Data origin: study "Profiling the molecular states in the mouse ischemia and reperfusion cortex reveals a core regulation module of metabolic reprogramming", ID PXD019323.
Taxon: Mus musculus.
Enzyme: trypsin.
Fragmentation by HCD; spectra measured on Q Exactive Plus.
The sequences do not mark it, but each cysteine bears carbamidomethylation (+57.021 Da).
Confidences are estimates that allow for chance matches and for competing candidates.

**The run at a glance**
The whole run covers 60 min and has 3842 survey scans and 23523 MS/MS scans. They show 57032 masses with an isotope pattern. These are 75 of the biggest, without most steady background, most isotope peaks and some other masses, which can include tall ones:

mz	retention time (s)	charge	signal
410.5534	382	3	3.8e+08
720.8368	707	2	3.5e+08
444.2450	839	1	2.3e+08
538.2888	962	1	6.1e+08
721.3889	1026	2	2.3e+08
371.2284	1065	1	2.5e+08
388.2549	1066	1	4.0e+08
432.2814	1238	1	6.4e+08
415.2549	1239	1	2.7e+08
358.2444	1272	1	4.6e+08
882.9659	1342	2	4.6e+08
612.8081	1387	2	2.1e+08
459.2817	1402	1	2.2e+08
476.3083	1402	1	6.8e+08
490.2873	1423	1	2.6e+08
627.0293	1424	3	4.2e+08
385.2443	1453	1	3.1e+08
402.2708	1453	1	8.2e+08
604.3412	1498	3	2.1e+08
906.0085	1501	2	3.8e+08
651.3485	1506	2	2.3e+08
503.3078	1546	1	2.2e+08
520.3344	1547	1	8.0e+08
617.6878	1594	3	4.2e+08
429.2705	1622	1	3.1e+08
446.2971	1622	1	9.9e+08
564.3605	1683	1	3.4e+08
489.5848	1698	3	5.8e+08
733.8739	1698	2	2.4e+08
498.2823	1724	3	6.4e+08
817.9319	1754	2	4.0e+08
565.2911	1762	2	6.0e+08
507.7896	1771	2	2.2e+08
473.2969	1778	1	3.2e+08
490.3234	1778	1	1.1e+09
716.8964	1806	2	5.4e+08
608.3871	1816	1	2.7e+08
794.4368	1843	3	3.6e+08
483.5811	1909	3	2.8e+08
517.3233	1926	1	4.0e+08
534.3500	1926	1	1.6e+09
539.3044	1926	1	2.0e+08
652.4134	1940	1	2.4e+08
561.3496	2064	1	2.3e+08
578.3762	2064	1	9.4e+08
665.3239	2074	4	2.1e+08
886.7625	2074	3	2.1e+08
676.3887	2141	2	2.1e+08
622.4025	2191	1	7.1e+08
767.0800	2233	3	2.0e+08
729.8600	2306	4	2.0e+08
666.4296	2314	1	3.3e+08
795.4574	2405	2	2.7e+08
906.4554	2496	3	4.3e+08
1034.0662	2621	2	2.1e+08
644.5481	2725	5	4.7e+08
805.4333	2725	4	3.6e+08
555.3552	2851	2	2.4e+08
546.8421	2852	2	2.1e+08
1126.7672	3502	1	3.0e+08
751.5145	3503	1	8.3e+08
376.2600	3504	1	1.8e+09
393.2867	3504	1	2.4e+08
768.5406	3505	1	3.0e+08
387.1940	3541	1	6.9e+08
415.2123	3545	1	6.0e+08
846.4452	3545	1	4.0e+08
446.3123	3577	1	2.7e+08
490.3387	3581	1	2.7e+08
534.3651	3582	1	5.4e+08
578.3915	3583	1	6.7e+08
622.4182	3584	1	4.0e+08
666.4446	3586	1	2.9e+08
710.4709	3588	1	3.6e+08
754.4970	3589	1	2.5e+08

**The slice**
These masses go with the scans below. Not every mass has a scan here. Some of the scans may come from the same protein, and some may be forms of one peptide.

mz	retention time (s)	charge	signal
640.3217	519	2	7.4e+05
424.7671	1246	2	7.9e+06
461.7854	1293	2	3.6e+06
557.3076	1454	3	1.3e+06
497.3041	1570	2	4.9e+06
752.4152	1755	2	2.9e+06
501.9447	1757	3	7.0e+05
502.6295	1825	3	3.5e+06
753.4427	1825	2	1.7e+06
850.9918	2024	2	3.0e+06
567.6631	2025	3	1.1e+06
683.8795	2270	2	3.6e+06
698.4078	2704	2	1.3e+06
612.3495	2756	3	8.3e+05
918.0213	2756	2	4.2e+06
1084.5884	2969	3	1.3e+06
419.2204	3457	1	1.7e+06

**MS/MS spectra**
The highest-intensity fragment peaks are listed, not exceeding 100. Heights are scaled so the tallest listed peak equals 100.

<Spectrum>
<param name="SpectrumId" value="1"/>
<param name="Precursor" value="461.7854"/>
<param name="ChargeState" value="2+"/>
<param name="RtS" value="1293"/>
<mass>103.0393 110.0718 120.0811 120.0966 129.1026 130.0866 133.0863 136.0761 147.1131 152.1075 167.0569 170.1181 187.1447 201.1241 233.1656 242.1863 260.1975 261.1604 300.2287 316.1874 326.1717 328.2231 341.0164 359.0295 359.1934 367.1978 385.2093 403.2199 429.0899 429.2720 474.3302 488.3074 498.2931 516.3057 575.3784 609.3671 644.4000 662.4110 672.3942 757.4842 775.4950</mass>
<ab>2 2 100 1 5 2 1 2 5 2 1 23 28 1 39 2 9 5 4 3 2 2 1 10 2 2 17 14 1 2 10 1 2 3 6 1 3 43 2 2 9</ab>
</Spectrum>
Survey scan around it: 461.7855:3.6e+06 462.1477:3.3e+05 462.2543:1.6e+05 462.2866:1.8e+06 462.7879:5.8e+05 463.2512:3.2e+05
Fragment assignments: [(120.0811, "imm F"), (129.1026, "y1-H2O"), (130.0866, "y1-NH3"), (147.1131, "y1"), (201.1241, "LS internal"), (233.1656, "a2"), (242.1863, "y2-H2O"), (260.1975, "y2"), (261.1604, "b2"), (300.2287, "K(hib)L-CO internal"), (316.1874, "TK(hib) internal"), (328.2231, "K(hib)L internal"), (385.2093, "STK(hib)-H2O internal"), (403.2199, "STK(hib) internal"), (429.2720, "TK(hib)L internal"), (474.3302, "y3"), (516.3057, "LSTK(hib) internal"), (575.3784, "y4"), (644.4000, "y5-H2O"), (662.4110, "y5"), (757.4842, "y6-H2O"), (775.4950, "y6")]
Putative peptide: FLSTK(hib)LK - 0.90
From: Apoptosis inhibitor 5 (Api5, O35841)

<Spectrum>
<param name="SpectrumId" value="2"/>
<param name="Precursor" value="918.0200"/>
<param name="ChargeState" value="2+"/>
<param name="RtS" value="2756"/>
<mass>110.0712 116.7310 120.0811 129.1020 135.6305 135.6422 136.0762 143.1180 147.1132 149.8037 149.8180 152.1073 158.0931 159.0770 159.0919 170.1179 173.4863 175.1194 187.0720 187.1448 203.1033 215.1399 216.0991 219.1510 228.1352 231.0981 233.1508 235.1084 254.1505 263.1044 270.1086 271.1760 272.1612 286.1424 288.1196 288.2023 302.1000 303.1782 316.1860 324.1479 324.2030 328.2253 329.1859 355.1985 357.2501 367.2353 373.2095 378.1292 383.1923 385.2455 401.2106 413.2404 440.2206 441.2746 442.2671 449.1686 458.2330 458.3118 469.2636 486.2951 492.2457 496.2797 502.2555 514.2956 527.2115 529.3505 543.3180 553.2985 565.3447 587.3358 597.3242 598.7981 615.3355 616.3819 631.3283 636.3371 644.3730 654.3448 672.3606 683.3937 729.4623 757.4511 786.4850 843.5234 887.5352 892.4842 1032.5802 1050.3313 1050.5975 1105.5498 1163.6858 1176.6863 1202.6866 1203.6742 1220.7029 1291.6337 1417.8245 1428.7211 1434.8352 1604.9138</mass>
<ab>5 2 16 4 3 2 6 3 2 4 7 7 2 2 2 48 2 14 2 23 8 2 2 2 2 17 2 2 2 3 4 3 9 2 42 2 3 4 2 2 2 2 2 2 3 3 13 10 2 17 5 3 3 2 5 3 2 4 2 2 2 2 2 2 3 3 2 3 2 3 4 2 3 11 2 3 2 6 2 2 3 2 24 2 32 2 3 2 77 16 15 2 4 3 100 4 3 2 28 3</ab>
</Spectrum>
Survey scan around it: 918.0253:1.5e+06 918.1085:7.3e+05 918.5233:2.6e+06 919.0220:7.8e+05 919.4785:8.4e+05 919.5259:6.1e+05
Fragment assignments: [(136.0762, "imm Y"), (158.0931, "y1-NH3"), (159.0770, "TG internal"), (175.1194, "y1"), (187.0720, "EG internal"), (203.1033, "a2"), (216.0991, "SAG internal"), (231.0981, "b2"), (270.1086, "b3-H2O"), (271.1760, "y2-NH3"), (272.1612, "K(hib)G internal"), (288.1196, "b3"), (288.2023, "y2"), (328.2253, "LK(hib) internal"), (383.1923, "b4-H2O"), (385.2455, "GLK(hib) internal"), (442.2671, "GLK(hib)G internal"), (458.3118, "y4"), (529.3505, "y5"), (597.3242, "b5-H2O"), (615.3355, "b5"), (616.3819, "y6"), (654.3448, "b6-H2O"), (672.3606, "b6"), (729.4623, "y7"), (786.4850, "y8"), (887.5352, "y9"), (1032.5802, "y10-H2O"), (1050.5975, "y10"), (1163.6858, "y11"), (1202.6866, "y12-H2O"), (1203.6742, "y12-NH3"), (1220.7029, "y12"), (1417.8245, "y13-NH3"), (1434.8352, "y13")]
Putative peptide: TEGLK(hib)GIYTGLSAGLLR - 0.90
From: Mitochondrial 2-oxoglutarate/malate carrier protein (Slc25a11, Q9CR62)

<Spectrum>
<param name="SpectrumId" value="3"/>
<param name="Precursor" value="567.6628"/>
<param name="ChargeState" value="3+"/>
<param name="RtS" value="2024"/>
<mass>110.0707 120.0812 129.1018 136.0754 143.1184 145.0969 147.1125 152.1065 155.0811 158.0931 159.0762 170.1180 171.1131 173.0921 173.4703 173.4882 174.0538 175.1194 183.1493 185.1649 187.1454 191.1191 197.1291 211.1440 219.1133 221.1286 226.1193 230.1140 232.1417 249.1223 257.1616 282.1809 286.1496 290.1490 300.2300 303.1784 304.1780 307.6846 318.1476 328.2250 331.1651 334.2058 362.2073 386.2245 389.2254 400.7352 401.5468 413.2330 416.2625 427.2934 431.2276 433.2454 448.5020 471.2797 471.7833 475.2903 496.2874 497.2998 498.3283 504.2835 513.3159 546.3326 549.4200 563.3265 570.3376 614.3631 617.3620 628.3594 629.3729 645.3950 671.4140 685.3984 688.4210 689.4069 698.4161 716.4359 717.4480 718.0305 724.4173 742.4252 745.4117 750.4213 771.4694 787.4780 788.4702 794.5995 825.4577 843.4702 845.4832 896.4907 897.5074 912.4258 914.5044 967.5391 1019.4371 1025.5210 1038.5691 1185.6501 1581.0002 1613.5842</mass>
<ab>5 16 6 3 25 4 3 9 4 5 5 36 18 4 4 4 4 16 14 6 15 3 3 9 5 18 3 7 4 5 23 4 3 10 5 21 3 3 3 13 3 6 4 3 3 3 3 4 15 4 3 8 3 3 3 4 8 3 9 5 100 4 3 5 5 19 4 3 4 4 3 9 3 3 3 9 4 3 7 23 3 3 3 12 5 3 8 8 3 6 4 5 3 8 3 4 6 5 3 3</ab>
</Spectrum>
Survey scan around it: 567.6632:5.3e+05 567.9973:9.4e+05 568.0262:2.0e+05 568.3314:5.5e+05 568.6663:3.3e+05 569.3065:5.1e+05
Fragment assignments: [(120.0812, "imm F"), (143.1184, "a2"), (145.0969, "AT-CO internal"), (155.0811, "AT-H2O internal"), (158.0931, "y1-NH3"), (159.0762, "TG internal"), (171.1131, "b2"), (173.0921, "AT internal"), (175.1194, "y1"), (183.1493, "PI-CO internal"), (191.1191, "FA-CO internal"), (211.1440, "PI internal"), (219.1133, "FA internal"), (230.1140, "ATG internal"), (232.1417, "y2"), (257.1616, "y5(2+)"), (282.1809, "PIA internal"), (286.1496, "y3-NH3"), (290.1490, "FAA internal"), (300.2300, "LK(hib)-CO internal"), (303.1784, "y3"), (307.6846, "y6(2+)"), (328.2250, "LK(hib) internal"), (362.2073, "K(hib)F internal"), (413.2330, "y9-H2O(2+)"), (416.2625, "y4"), (427.2934, "VLK(hib) internal"), (433.2454, "K(hib)FA internal"), (471.2797, "b9-H2O(2+)"), (471.7833, "b9-H2O(2+) 13C"), (475.2903, "LK(hib)F internal"), (496.2874, "y5-NH3"), (498.3283, "b4"), (504.2835, "K(hib)FAA internal"), (513.3159, "y5"), (546.3326, "LK(hib)FA internal"), (614.3631, "y6"), (645.3950, "b5"), (685.3984, "y7"), (716.4359, "b6"), (724.4173, "y8-H2O"), (742.4252, "y8"), (787.4780, "b7"), (825.4577, "y9-H2O"), (843.4702, "y9"), (896.4907, "y10-H2O"), (914.5044, "y10"), (967.5391, "y11-H2O"), (1038.5691, "y12-H2O"), (1185.6501, "y13-H2O")]
Putative peptide: AVLK(hib)FAAATGATPIAGR - 0.90
From: Small ribosomal subunit protein uS2 (Rpsa, P14206)

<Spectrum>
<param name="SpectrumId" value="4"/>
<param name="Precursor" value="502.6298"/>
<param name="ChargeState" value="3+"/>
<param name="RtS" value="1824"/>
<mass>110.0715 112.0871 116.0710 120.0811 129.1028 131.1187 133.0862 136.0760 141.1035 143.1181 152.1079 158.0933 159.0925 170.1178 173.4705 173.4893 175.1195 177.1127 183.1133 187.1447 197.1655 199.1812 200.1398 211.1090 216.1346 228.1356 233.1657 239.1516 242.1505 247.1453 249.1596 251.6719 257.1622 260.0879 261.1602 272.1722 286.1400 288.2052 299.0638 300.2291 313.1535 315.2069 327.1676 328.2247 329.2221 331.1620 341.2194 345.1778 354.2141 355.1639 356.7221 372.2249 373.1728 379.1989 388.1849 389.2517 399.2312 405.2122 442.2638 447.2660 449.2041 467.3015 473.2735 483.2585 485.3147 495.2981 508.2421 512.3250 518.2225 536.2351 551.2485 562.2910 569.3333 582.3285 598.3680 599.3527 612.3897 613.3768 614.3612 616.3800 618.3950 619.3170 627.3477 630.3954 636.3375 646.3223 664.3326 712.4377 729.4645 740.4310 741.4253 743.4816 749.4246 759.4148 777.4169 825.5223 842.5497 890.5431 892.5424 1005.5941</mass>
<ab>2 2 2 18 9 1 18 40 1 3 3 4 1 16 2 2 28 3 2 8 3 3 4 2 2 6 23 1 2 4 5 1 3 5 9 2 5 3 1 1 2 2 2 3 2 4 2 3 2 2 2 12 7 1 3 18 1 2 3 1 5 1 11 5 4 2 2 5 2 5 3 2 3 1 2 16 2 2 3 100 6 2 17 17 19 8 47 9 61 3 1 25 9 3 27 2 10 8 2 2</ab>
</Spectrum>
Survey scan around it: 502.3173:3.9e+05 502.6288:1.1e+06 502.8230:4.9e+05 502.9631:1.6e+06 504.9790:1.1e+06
Fragment assignments: [(112.0871, "imm R-NH3"), (136.0760, "imm Y"), (158.0933, "y1-NH3"), (175.1195, "y1"), (200.1398, "IN-CO internal"), (216.1346, "b2"), (228.1356, "IN internal"), (251.6719, "y3(2+)"), (260.0879, "SDG internal"), (286.1400, "DGI internal"), (300.2291, "LK(hib)-CO internal"), (313.1535, "b3-H2O"), (328.2247, "LK(hib) internal"), (331.1620, "b3"), (341.2194, "IIN internal"), (356.7221, "y5-NH3(2+)"), (372.2249, "y2-NH3"), (373.1728, "SDGI internal"), (388.1849, "b4"), (389.2517, "y2"), (449.2041, "DGIY internal"), (483.2585, "b5-H2O"), (485.3147, "y3-NH3"), (598.3680, "y4-H2O"), (599.3527, "y4-NH3"), (616.3800, "y4"), (636.3375, "a6"), (646.3223, "b6-H2O"), (664.3326, "b6"), (712.4377, "y5-NH3"), (729.4645, "y5"), (749.4246, "a7"), (777.4169, "b7"), (825.5223, "y6-NH3"), (842.5497, "y6")]
Putative peptide: KSDGIYIINLK(hib)R - 0.90
From: Small ribosomal subunit protein uS2 (Rpsa, P14206)

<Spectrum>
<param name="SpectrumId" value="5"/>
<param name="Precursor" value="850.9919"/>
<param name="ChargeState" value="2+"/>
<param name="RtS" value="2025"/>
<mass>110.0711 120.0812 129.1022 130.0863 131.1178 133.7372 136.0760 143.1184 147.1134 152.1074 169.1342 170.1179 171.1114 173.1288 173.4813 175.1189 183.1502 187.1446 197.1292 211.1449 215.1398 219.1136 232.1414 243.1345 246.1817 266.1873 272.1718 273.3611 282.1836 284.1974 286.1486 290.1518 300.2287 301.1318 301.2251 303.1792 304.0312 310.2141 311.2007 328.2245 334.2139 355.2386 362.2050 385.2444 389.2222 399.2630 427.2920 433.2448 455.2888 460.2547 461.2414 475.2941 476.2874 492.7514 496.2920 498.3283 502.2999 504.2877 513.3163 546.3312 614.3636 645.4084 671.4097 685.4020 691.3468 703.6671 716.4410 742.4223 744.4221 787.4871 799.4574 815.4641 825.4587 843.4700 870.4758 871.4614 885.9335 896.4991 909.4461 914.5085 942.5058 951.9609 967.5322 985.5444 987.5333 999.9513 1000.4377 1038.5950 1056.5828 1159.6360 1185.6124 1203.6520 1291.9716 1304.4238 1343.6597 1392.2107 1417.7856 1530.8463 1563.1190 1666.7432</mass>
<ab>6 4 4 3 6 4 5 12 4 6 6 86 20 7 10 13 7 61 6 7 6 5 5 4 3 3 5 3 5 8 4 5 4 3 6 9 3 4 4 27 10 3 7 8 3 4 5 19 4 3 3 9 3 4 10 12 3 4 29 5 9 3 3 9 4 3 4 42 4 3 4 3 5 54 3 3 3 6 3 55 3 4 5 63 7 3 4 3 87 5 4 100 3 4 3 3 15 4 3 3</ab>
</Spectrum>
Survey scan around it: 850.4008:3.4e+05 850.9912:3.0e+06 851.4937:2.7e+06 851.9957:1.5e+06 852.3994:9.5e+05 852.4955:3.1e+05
Same neutral mass as scan 3, at another charge and at about the same time. Recurring here: scan 3's y2, y3, y5, y6, y7, y8, y9 and y10.
Fragment assignments: [(120.0812, "imm F"), (143.1184, "a2"), (171.1114, "b2"), (175.1189, "y1"), (183.1502, "PI-CO internal"), (211.1449, "PI internal"), (219.1136, "FA internal"), (232.1414, "y2"), (266.1873, "b3-H2O"), (282.1836, "PIA internal"), (284.1974, "b3"), (286.1486, "y3-NH3"), (290.1518, "FAA internal"), (300.2287, "LK(hib)-CO internal"), (303.1792, "y3"), (328.2245, "LK(hib) internal"), (427.2920, "VLK(hib) internal"), (433.2448, "K(hib)FA internal"), (475.2941, "LK(hib)F internal"), (496.2920, "y5-NH3"), (498.3283, "b4"), (513.3163, "y5"), (546.3312, "LK(hib)FA internal"), (614.3636, "y6"), (685.4020, "y7"), (716.4410, "b6"), (742.4223, "y8"), (815.4641, "y16(2+)"), (825.4587, "y9-H2O"), (843.4700, "y9"), (896.4991, "y10-H2O"), (914.5085, "y10"), (967.5322, "y11-H2O"), (985.5444, "y11"), (1056.5828, "y12"), (1203.6520, "y13"), (1417.7856, "y14")]
Putative peptide: AVLK(hib)FAAATGATPIAGR - 0.90
From: Small ribosomal subunit protein uS2 (Rpsa, P14206)

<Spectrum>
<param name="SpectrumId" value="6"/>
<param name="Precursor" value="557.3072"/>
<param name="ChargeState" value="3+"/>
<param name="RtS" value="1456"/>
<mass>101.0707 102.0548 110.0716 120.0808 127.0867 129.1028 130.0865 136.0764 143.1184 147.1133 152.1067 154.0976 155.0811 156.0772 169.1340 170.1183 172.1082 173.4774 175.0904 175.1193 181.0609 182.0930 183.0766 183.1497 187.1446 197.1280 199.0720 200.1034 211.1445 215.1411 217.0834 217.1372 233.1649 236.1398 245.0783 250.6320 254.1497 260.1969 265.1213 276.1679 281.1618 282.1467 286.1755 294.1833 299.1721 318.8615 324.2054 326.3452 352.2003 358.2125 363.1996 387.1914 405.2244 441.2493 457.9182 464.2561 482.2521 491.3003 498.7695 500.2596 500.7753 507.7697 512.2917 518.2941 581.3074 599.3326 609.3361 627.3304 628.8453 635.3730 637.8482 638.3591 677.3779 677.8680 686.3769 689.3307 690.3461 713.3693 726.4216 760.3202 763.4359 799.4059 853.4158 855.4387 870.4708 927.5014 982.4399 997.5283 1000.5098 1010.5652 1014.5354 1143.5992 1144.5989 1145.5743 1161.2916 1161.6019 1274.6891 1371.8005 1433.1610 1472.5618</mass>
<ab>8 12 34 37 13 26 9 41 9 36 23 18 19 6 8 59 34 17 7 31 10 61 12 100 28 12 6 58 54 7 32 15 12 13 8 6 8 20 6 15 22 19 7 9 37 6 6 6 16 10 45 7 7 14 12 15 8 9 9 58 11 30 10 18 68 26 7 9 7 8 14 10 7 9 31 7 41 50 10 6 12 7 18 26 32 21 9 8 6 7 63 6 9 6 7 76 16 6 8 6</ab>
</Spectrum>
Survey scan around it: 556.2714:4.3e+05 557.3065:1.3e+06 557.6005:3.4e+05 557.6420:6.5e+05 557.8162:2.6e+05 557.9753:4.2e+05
Fragment assignments: [(101.0707, "a1"), (110.0716, "imm H"), (120.0808, "imm F"), (169.1340, "VP-CO internal"), (172.1082, "a2"), (175.1193, "y1"), (182.0930, "b2-H2O"), (183.0766, "b2-NH3"), (183.1497, "PL-CO internal"), (197.1280, "VP internal"), (200.1034, "b2"), (211.1445, "PL internal"), (250.6320, "y4(2+)"), (276.1679, "y2"), (281.1618, "b3-H2O"), (282.1467, "b3-NH3"), (299.1721, "b3"), (358.2125, "PLF internal"), (363.1996, "y3"), (457.9182, "y11(3+)"), (464.2561, "y7(2+)"), (482.2521, "y4-H2O"), (491.3003, "b5-H2O"), (498.7695, "y8-H2O(2+)"), (500.2596, "y4"), (507.7697, "y8(2+)"), (581.3074, "y9(2+)"), (599.3326, "y5"), (628.8453, "y10-H2O(2+)"), (637.8482, "y10(2+)"), (677.3779, "y11-H2O(2+)"), (677.8680, "y11-NH3(2+)"), (686.3769, "y11(2+)"), (713.3693, "y6"), (927.5014, "y7"), (1014.5354, "y8"), (1143.5992, "y9-H2O"), (1144.5989, "y9-H2O 13C"), (1161.6019, "y9"), (1274.6891, "y10")]
Putative peptide: QAVPLFSK(hib)NVHSTR - 0.90
From: Apoptosis inhibitor 5 (Api5, O35841)

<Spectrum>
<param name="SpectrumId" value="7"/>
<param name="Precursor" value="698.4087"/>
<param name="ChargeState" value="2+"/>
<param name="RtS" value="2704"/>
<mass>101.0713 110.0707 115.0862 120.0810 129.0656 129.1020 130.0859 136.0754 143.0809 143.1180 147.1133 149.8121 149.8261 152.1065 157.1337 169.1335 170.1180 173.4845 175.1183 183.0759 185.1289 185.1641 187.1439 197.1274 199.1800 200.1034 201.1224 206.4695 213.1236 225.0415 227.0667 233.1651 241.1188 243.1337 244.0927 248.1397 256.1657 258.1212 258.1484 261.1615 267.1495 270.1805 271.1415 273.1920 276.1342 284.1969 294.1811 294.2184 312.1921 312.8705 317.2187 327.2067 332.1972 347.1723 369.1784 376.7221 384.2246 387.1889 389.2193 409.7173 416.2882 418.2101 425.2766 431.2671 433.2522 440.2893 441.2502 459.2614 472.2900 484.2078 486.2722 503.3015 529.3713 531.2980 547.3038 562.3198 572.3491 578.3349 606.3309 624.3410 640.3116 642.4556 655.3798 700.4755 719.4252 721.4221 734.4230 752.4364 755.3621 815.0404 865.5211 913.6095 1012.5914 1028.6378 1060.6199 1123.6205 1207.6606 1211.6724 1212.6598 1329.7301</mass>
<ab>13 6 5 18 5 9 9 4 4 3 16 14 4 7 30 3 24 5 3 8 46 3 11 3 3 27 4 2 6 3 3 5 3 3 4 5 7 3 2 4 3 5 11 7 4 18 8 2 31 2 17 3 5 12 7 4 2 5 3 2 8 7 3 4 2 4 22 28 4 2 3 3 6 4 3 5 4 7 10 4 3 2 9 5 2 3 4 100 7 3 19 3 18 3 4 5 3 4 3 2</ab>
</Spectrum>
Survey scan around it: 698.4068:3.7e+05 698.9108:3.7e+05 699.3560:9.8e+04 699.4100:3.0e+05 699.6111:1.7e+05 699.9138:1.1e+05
Fragment assignments: [(101.0713, "imm Q"), (120.0810, "imm F"), (129.1020, "y1-H2O"), (130.0859, "y1-NH3"), (147.1133, "y1"), (157.1337, "a2"), (185.1289, "b2"), (256.1657, "b3"), (271.1415, "AAQ internal"), (294.1811, "y2"), (347.1723, "AQF internal"), (376.7221, "y5(2+)"), (384.2246, "b4"), (389.2193, "QFI internal"), (418.2101, "AAQF internal"), (425.2766, "IPK(hib) internal"), (441.2502, "y3"), (459.2614, "PK(hib)F internal"), (486.2722, "QFIP internal"), (503.3015, "a5"), (531.2980, "b5"), (562.3198, "y8-NH3(2+)"), (572.3491, "FIPK(hib) internal"), (606.3309, "PK(hib)FF internal"), (655.3798, "y4"), (752.4364, "y5"), (865.5211, "y6"), (1012.5914, "y7"), (1123.6205, "y8-NH3")]
Putative peptide: LAAQFIPK(hib)FFK - 0.90
From: Apoptosis inhibitor 5 (Api5, O35841)

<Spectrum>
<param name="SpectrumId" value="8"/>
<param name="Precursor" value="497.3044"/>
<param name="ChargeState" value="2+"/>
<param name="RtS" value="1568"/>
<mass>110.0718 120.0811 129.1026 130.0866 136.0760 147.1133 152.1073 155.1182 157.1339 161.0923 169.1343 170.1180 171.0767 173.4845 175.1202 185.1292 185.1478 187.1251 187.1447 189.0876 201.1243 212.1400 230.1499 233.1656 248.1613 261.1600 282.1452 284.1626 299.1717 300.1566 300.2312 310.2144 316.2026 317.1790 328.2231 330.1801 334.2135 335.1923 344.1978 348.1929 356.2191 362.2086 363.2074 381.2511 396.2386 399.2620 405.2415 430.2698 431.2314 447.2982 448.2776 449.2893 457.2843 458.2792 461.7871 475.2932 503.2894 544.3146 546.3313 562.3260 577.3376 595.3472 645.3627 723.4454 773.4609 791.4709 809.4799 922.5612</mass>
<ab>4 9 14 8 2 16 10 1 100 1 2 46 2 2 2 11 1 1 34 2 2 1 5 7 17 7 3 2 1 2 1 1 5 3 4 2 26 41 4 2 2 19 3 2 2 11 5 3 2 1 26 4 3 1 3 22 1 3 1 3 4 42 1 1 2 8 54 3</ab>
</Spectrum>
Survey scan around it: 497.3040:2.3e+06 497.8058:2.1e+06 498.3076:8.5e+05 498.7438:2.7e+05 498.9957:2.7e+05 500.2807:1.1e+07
Fragment assignments: [(120.0811, "imm F"), (129.1026, "y1-H2O"), (130.0866, "y1-NH3"), (147.1133, "y1"), (157.1339, "a2"), (161.0923, "ST-CO internal"), (171.0767, "ST-H2O internal"), (185.1292, "b2"), (189.0876, "ST internal"), (201.1243, "LS internal"), (230.1499, "y2-H2O"), (233.1656, "FL-CO internal"), (248.1613, "y2"), (261.1600, "FL internal"), (300.2312, "IK(hib)-CO internal"), (317.1790, "y3-H2O"), (328.2231, "IK(hib) internal"), (330.1801, "FLS-H2O internal"), (334.2135, "K(hib)F-CO internal"), (335.1923, "y3"), (348.1929, "FLS internal"), (362.2086, "K(hib)F internal"), (381.2511, "b3-H2O"), (396.2386, "y6-H2O(2+)"), (399.2620, "b3"), (405.2415, "y6(2+)"), (430.2698, "y4-H2O"), (448.2776, "y4"), (461.7871, "y7(2+)"), (475.2932, "IK(hib)F internal"), (546.3313, "b4"), (562.3260, "K(hib)FLS internal"), (577.3376, "y5-H2O"), (595.3472, "y5"), (791.4709, "y6-H2O"), (809.4799, "y6"), (922.5612, "y7")]
Putative peptide: AIK(hib)FLSTK - 0.90
From: Apoptosis inhibitor 5 (Api5, O35841)

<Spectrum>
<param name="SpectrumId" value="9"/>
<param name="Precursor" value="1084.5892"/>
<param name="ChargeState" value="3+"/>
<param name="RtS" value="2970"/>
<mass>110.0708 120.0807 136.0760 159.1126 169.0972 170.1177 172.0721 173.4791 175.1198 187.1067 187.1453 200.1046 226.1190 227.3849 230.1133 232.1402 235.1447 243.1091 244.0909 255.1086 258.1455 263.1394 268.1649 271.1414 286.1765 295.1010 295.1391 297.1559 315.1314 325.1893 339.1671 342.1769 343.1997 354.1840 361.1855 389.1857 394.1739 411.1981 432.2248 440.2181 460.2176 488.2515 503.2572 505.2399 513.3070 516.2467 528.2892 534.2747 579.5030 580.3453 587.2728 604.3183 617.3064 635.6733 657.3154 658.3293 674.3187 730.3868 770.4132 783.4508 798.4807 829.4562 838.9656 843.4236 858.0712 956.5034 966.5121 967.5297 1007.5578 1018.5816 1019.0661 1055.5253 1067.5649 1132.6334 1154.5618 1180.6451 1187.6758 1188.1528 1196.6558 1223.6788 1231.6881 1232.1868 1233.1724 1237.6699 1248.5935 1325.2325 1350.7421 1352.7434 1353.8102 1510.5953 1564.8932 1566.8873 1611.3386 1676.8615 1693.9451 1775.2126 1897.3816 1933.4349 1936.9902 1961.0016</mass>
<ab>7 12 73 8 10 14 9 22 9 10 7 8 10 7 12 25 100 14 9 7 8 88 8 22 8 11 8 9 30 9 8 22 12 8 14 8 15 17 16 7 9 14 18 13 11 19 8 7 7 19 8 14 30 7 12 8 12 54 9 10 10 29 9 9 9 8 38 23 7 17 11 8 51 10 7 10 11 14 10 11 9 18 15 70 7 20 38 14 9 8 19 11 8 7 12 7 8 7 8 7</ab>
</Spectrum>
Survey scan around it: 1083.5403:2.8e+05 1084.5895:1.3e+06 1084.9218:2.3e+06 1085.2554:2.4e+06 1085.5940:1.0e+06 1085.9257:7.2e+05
Fragment assignments: [(110.0708, "imm H"), (136.0760, "imm Y"), (159.1126, "SV-CO internal"), (169.0972, "SV-H2O internal"), (172.0721, "GN internal"), (175.1198, "y1"), (187.1067, "SV internal"), (200.1046, "AQ internal"), (230.1133, "TQ internal"), (232.1402, "y2"), (235.1447, "a2"), (243.1091, "GNA internal"), (258.1455, "ASV internal"), (263.1394, "b2"), (271.1414, "VGN internal"), (315.1314, "AQD internal"), (342.1769, "VGNA internal"), (343.1997, "QK(hib) internal"), (361.1855, "y3"), (432.2248, "y4"), (503.2572, "y5"), (513.3070, "QK(hib)LG internal"), (516.2467, "b5-NH3"), (534.2747, "y10(2+)"), (587.2728, "b6-NH3"), (604.3183, "b6"), (617.3064, "y6"), (674.3187, "b7-NH3"), (730.3868, "y7"), (829.4562, "y8"), (843.4236, "b9-H2O"), (966.5121, "y9"), (967.5297, "y17(2+)"), (1067.5649, "y10"), (1180.6451, "y11"), (1231.6881, "y22(2+)"), (1232.1868, "y22(2+) 13C"), (1237.6699, "y12"), (1350.7421, "y13"), (1564.8932, "y14")]
Putative peptide: VYVGNASVAQDITQLQK(hib)LGITHVLNAAEGR - 0.90
From: Dual specificity protein phosphatase 3 (Dusp3, Q9D7X3)

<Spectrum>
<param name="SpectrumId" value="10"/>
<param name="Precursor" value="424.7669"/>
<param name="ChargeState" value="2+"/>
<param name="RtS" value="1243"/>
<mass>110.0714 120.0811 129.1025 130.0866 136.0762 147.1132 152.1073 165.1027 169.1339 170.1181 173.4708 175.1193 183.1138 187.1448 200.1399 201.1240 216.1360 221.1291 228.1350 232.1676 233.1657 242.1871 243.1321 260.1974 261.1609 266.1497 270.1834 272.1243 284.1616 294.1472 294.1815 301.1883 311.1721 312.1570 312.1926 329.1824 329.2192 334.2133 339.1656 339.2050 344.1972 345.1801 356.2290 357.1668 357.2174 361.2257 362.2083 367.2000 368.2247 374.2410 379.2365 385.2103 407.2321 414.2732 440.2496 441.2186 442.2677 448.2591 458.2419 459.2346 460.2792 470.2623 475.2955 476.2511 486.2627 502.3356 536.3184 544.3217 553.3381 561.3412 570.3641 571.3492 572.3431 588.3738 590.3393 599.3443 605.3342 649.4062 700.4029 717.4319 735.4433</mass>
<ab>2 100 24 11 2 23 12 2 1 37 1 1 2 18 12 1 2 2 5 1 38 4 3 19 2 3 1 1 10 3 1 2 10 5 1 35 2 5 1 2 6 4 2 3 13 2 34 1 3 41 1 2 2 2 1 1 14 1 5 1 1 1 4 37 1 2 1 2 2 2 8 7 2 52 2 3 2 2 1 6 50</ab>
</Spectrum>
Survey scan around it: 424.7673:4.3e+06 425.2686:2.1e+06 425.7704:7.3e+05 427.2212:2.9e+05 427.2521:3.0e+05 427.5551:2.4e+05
Fragment assignments: [(120.0811, "imm F"), (129.1025, "y1-H2O"), (130.0866, "y1-NH3"), (147.1132, "y1"), (200.1399, "IN-CO internal"), (228.1350, "IN internal"), (233.1657, "a2"), (242.1871, "y2-H2O"), (260.1974, "y2"), (261.1609, "b2"), (311.1721, "INT-H2O internal"), (329.1824, "INT internal"), (374.2410, "b3"), (442.2677, "LINT internal"), (570.3641, "y5-H2O"), (571.3492, "y5-NH3"), (588.3738, "y5")]
Putative peptide: FLINTIK - 0.50; alternatively LFIGGK(hib)K - 0.10
The evidence is split between these peptides.

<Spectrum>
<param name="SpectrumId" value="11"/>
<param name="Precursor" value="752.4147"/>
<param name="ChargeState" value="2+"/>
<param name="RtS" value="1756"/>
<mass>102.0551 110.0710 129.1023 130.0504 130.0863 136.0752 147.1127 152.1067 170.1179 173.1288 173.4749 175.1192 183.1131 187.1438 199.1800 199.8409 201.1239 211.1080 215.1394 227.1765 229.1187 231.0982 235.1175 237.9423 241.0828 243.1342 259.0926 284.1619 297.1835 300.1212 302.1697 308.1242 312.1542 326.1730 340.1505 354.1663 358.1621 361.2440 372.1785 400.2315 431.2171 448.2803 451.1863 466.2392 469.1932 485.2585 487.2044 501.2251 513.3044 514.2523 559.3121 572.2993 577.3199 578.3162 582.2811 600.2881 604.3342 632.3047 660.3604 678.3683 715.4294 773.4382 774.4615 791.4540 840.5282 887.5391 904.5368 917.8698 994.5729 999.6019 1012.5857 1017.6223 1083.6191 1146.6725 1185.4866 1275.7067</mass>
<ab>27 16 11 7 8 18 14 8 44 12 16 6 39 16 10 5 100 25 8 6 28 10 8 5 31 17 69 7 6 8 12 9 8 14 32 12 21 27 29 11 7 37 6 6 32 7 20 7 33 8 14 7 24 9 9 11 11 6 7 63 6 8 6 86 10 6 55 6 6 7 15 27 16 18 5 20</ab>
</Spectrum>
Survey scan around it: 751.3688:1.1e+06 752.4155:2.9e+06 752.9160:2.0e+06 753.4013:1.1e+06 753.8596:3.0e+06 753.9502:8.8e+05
Fragment assignments: [(102.0551, "a1"), (129.1023, "y1-H2O"), (130.0863, "y1-NH3"), (147.1127, "y1"), (187.1438, "LT-CO internal"), (199.1800, "LI-CO internal"), (201.1239, "a2"), (211.1080, "b2-H2O"), (215.1394, "LT internal"), (227.1765, "LI internal"), (229.1187, "b2"), (231.0982, "TE internal"), (241.0828, "EE-H2O internal"), (243.1342, "EL internal"), (259.0926, "EE internal"), (284.1619, "SK(hib)-H2O internal"), (302.1697, "SK(hib) internal"), (340.1505, "b3-H2O"), (354.1663, "EEL-H2O internal"), (358.1621, "b3"), (361.2440, "y2"), (372.1785, "EEL internal"), (431.2171, "ESK(hib) internal"), (448.2803, "y3"), (469.1932, "b4-H2O"), (485.2585, "EELI internal"), (487.2044, "b4"), (559.3121, "y4-H2O"), (577.3199, "y4"), (582.2811, "b5-H2O"), (600.2881, "b5"), (660.3604, "y5-H2O"), (678.3683, "y5"), (773.4382, "y6-H2O"), (791.4540, "y6"), (904.5368, "y7"), (999.6019, "y8-H2O"), (1017.6223, "y8"), (1146.6725, "y9"), (1275.7067, "y10")]
Putative peptide: EVEELILTESK(hib)K - 0.90
From: Apoptosis inhibitor 5 (Api5, O35841)

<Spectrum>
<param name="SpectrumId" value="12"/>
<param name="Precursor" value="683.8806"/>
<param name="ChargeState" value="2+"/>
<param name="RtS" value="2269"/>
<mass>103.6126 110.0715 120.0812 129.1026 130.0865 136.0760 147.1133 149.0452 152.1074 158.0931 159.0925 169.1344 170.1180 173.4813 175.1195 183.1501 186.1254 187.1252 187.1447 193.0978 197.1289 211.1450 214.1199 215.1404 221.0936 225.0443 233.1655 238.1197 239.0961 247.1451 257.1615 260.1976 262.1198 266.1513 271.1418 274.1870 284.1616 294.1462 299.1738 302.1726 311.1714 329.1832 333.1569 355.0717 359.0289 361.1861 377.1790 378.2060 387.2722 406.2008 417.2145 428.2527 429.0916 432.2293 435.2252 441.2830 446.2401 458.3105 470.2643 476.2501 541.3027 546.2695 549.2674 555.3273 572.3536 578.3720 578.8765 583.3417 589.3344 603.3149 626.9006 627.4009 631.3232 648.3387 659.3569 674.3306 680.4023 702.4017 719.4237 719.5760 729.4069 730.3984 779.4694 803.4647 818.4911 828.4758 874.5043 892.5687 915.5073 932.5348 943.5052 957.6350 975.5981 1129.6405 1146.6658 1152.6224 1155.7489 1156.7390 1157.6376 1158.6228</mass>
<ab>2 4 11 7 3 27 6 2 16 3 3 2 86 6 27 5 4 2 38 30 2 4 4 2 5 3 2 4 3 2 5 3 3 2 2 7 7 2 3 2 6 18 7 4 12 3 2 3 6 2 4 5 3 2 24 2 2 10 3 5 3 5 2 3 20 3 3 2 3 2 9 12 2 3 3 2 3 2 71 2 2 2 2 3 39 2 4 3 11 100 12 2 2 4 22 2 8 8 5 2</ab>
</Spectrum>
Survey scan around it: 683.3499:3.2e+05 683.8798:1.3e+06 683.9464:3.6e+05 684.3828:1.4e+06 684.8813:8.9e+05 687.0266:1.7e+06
Fragment assignments: [(120.0812, "imm F"), (136.0760, "imm Y"), (158.0931, "y1-NH3"), (175.1195, "y1"), (186.1254, "NV-CO internal"), (193.0978, "a2"), (214.1199, "NV internal"), (221.0936, "b2"), (247.1451, "VF internal"), (257.1615, "y2-NH3"), (262.1198, "FN internal"), (274.1870, "y2"), (299.1738, "NAL internal"), (329.1832, "K(hib)N internal"), (333.1569, "FNA internal"), (361.1861, "NVF internal"), (378.2060, "YK(hib) internal"), (387.2722, "y3"), (417.2145, "b3-H2O"), (428.2527, "K(hib)NV internal"), (435.2252, "b3"), (441.2830, "y4-NH3"), (446.2401, "FNAL internal"), (458.3105, "y4"), (549.2674, "b4"), (555.3273, "y5-NH3"), (572.3536, "y5"), (648.3387, "b5"), (702.4017, "y6-NH3"), (719.4237, "y6"), (818.4911, "y7"), (915.5073, "y8-NH3"), (932.5348, "y8"), (1129.6405, "y9-NH3"), (1146.6658, "y9")]
Putative peptide: GYK(hib)NVFNALVR - 0.90
From: Mitochondrial 2-oxoglutarate/malate carrier protein (Slc25a11, Q9CR62)

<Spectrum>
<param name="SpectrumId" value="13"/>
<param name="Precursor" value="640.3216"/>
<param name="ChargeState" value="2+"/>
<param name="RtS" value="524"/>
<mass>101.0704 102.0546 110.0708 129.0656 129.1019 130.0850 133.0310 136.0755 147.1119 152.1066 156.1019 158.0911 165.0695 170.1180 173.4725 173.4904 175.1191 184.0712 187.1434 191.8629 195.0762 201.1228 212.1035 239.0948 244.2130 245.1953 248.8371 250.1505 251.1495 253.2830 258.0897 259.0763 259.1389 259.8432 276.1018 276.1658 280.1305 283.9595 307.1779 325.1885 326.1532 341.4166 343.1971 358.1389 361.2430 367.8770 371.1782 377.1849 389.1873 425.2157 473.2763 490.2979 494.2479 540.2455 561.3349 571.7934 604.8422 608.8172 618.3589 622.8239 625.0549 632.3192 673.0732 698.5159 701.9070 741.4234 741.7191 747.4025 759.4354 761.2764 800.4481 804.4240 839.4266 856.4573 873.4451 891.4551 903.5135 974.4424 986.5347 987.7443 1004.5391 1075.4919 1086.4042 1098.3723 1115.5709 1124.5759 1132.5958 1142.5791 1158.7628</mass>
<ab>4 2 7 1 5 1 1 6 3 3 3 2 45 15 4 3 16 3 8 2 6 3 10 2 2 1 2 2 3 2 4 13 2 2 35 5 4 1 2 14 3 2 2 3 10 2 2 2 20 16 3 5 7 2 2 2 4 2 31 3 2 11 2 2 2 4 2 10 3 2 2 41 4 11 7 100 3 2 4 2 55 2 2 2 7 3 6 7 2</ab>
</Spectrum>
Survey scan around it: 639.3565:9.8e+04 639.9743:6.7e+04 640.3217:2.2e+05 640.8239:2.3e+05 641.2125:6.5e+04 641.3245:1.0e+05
Fragment assignments: [(101.0704, "imm Q"), (102.0546, "imm E"), (129.0656, "GA internal"), (158.0911, "y1-NH3"), (175.1191, "y1"), (201.1228, "LS internal"), (212.1035, "b2-CH4SO"), (258.0897, "b2-H2O"), (259.0763, "b2-NH3"), (259.1389, "y2-NH3"), (276.1018, "b2"), (276.1658, "y2"), (325.1885, "b3-CH4SO"), (343.1971, "GAK(hib) internal"), (371.1782, "b3-H2O"), (389.1873, "b3"), (473.2763, "y3-NH3"), (490.2979, "y3"), (561.3349, "y4"), (618.3589, "y5"), (747.4025, "y6"), (804.4240, "y7"), (873.4451, "y8-H2O"), (891.4551, "y8"), (986.5347, "y9-H2O"), (1004.5391, "y9"), (1115.5709, "y10-NH3"), (1132.5958, "y10")]
Putative peptide: M(ox)QLSGEGAK(hib)TR - 0.90
From: Mitochondrial 2-oxoglutarate/malate carrier protein (Slc25a11, Q9CR62)

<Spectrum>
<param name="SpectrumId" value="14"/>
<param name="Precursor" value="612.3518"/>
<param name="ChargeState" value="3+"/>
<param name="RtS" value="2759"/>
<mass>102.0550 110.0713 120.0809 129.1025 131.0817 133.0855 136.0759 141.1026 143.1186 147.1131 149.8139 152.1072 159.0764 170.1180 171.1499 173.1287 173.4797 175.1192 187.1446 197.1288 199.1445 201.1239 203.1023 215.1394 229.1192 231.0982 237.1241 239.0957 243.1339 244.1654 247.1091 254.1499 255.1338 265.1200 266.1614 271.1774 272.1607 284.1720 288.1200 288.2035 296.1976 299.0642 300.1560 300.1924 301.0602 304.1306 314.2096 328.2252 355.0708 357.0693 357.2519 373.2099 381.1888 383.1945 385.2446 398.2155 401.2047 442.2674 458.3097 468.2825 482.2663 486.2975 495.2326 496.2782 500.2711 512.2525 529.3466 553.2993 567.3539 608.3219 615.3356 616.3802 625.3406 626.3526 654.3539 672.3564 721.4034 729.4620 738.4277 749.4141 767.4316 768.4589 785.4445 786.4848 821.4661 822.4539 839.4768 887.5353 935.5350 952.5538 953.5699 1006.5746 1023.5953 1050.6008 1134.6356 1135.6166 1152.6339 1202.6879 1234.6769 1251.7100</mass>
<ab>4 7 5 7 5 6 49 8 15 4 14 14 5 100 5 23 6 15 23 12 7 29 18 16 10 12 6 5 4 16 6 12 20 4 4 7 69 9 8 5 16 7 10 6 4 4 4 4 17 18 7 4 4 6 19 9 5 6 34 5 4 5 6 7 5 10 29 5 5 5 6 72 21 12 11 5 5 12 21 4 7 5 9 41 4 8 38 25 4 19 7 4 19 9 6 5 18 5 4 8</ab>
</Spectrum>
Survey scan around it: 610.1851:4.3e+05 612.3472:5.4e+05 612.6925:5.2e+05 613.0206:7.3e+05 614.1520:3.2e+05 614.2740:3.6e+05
Same neutral mass as scan 2, at another charge and at about the same time. Recurring here: that scan's y2, y4, y5, y6, y7, y8, y9 and y10.
Fragment assignments: [(102.0550, "imm E"), (136.0759, "imm Y"), (175.1192, "y1"), (203.1023, "a2"), (231.0982, "b2"), (254.1499, "TGL-H2O internal"), (271.1774, "y2-NH3"), (272.1607, "TGL internal"), (288.1200, "b3"), (288.2035, "y2"), (300.1560, "EGL internal"), (373.2099, "a4"), (383.1945, "b4-H2O"), (385.2446, "GLK(hib) internal"), (401.2047, "b4"), (442.2674, "GLK(hib)G internal"), (458.3097, "y4"), (529.3466, "y5"), (615.3356, "b5"), (616.3802, "y6"), (654.3539, "b6-H2O"), (672.3564, "b6"), (729.4620, "y7"), (767.4316, "b7-H2O"), (785.4445, "b7"), (786.4848, "y8"), (822.4539, "b16-NH3(2+)"), (887.5353, "y9"), (1050.6008, "y10"), (1202.6879, "y12-H2O")]
Putative peptide: TEGLK(hib)GIYTGLSAGLLR - 0.90
From: Mitochondrial 2-oxoglutarate/malate carrier protein (Slc25a11, Q9CR62)

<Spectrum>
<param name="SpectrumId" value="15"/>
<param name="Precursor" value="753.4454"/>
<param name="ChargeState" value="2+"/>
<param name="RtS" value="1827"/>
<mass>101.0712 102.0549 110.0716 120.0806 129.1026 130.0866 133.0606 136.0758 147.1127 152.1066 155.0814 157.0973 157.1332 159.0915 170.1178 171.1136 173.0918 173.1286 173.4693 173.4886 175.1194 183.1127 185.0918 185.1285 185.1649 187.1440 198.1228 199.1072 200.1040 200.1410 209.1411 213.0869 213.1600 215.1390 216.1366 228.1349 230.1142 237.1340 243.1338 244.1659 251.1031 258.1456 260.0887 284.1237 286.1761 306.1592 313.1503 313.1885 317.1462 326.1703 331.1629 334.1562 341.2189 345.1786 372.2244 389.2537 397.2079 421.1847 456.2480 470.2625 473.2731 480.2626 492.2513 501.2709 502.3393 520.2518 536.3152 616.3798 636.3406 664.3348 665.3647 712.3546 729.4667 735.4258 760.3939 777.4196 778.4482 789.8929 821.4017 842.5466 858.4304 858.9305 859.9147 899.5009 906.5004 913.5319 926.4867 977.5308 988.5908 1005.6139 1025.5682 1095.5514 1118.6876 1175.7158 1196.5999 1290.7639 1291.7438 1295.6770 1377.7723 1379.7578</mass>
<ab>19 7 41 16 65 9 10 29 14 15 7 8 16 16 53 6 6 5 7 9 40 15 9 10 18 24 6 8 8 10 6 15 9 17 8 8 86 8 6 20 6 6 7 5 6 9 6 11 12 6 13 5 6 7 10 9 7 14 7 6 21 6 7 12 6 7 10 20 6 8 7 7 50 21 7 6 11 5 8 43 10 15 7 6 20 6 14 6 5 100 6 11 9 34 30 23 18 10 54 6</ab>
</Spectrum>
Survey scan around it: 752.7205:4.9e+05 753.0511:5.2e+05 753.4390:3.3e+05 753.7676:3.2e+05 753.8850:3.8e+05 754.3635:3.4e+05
Same neutral mass as scan 4, in a different charge state and at about the same time. The peaks in common include scan 4's b3, b6, b7, y1, y2, y4, y5 and y6.
Fragment assignments: [(136.0758, "imm Y"), (175.1194, "y1"), (198.1228, "b2-H2O"), (199.1072, "b2-NH3"), (216.1366, "b2"), (260.0887, "SDG internal"), (313.1503, "b3-H2O"), (331.1629, "b3"), (341.2189, "IIN internal"), (372.2244, "y2-NH3"), (389.2537, "y2"), (473.2731, "a5"), (501.2709, "b5"), (502.3393, "y3"), (616.3798, "y4"), (636.3406, "a6"), (664.3348, "b6"), (729.4667, "y5"), (760.3939, "b7-NH3"), (777.4196, "b7"), (842.5466, "y6"), (988.5908, "y7-NH3"), (1005.6139, "y7"), (1118.6876, "y8"), (1175.7158, "y9"), (1290.7639, "y10"), (1377.7723, "y11")]
Putative peptide: KSDGIYIINLK(hib)R - 0.90
From: Small ribosomal subunit protein uS2 (Rpsa, P14206)

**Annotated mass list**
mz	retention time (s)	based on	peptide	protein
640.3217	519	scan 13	M(ox)QLSGEGAK(hib)TR	Slc25a11
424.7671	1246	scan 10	FLINTIK (only a guess)	-
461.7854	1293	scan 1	FLSTK(hib)LK	Api5
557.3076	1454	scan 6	QAVPLFSK(hib)NVHSTR	Api5
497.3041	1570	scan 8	AIK(hib)FLSTK	Api5
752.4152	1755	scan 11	EVEELILTESK(hib)K	Api5
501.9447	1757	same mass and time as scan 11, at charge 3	EVEELILTESK(hib)K	Api5
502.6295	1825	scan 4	KSDGIYIINLK(hib)R	Rpsa
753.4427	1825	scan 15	KSDGIYIINLK(hib)R	Rpsa
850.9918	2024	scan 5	AVLK(hib)FAAATGATPIAGR	Rpsa
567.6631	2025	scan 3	AVLK(hib)FAAATGATPIAGR	Rpsa
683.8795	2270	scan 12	GYK(hib)NVFNALVR	Slc25a11
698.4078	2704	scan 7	LAAQFIPK(hib)FFK	Api5
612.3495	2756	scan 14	TEGLK(hib)GIYTGLSAGLLR	Slc25a11
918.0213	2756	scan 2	TEGLK(hib)GIYTGLSAGLLR	Slc25a11
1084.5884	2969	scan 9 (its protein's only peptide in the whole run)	VYVGNASVAQDITQLQK(hib)LGITHVLNAAEGR	Dusp3 (rests on one peptide)
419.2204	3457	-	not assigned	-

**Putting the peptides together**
- Scans 1, 6, 7, 8 and 11: 5 peptides of Apoptosis inhibitor 5 (Api5, O35841). These scans cover residues 44-54, 151-160, 170-181 and 244-257 of its 504 residues.
- Scans 2, 12, 13 and 14: 3 peptides of Mitochondrial 2-oxoglutarate/malate carrier protein (Slc25a11, Q9CR62). These scans cover residues 49-59, 74-90 and 160-170 of its 314 residues.
- Scans 3, 4, 5 and 15: 2 peptides of Small ribosomal subunit protein uS2 (Rpsa, P14206). These scans cover residues 42-53 and 86-102 of its 295 residues.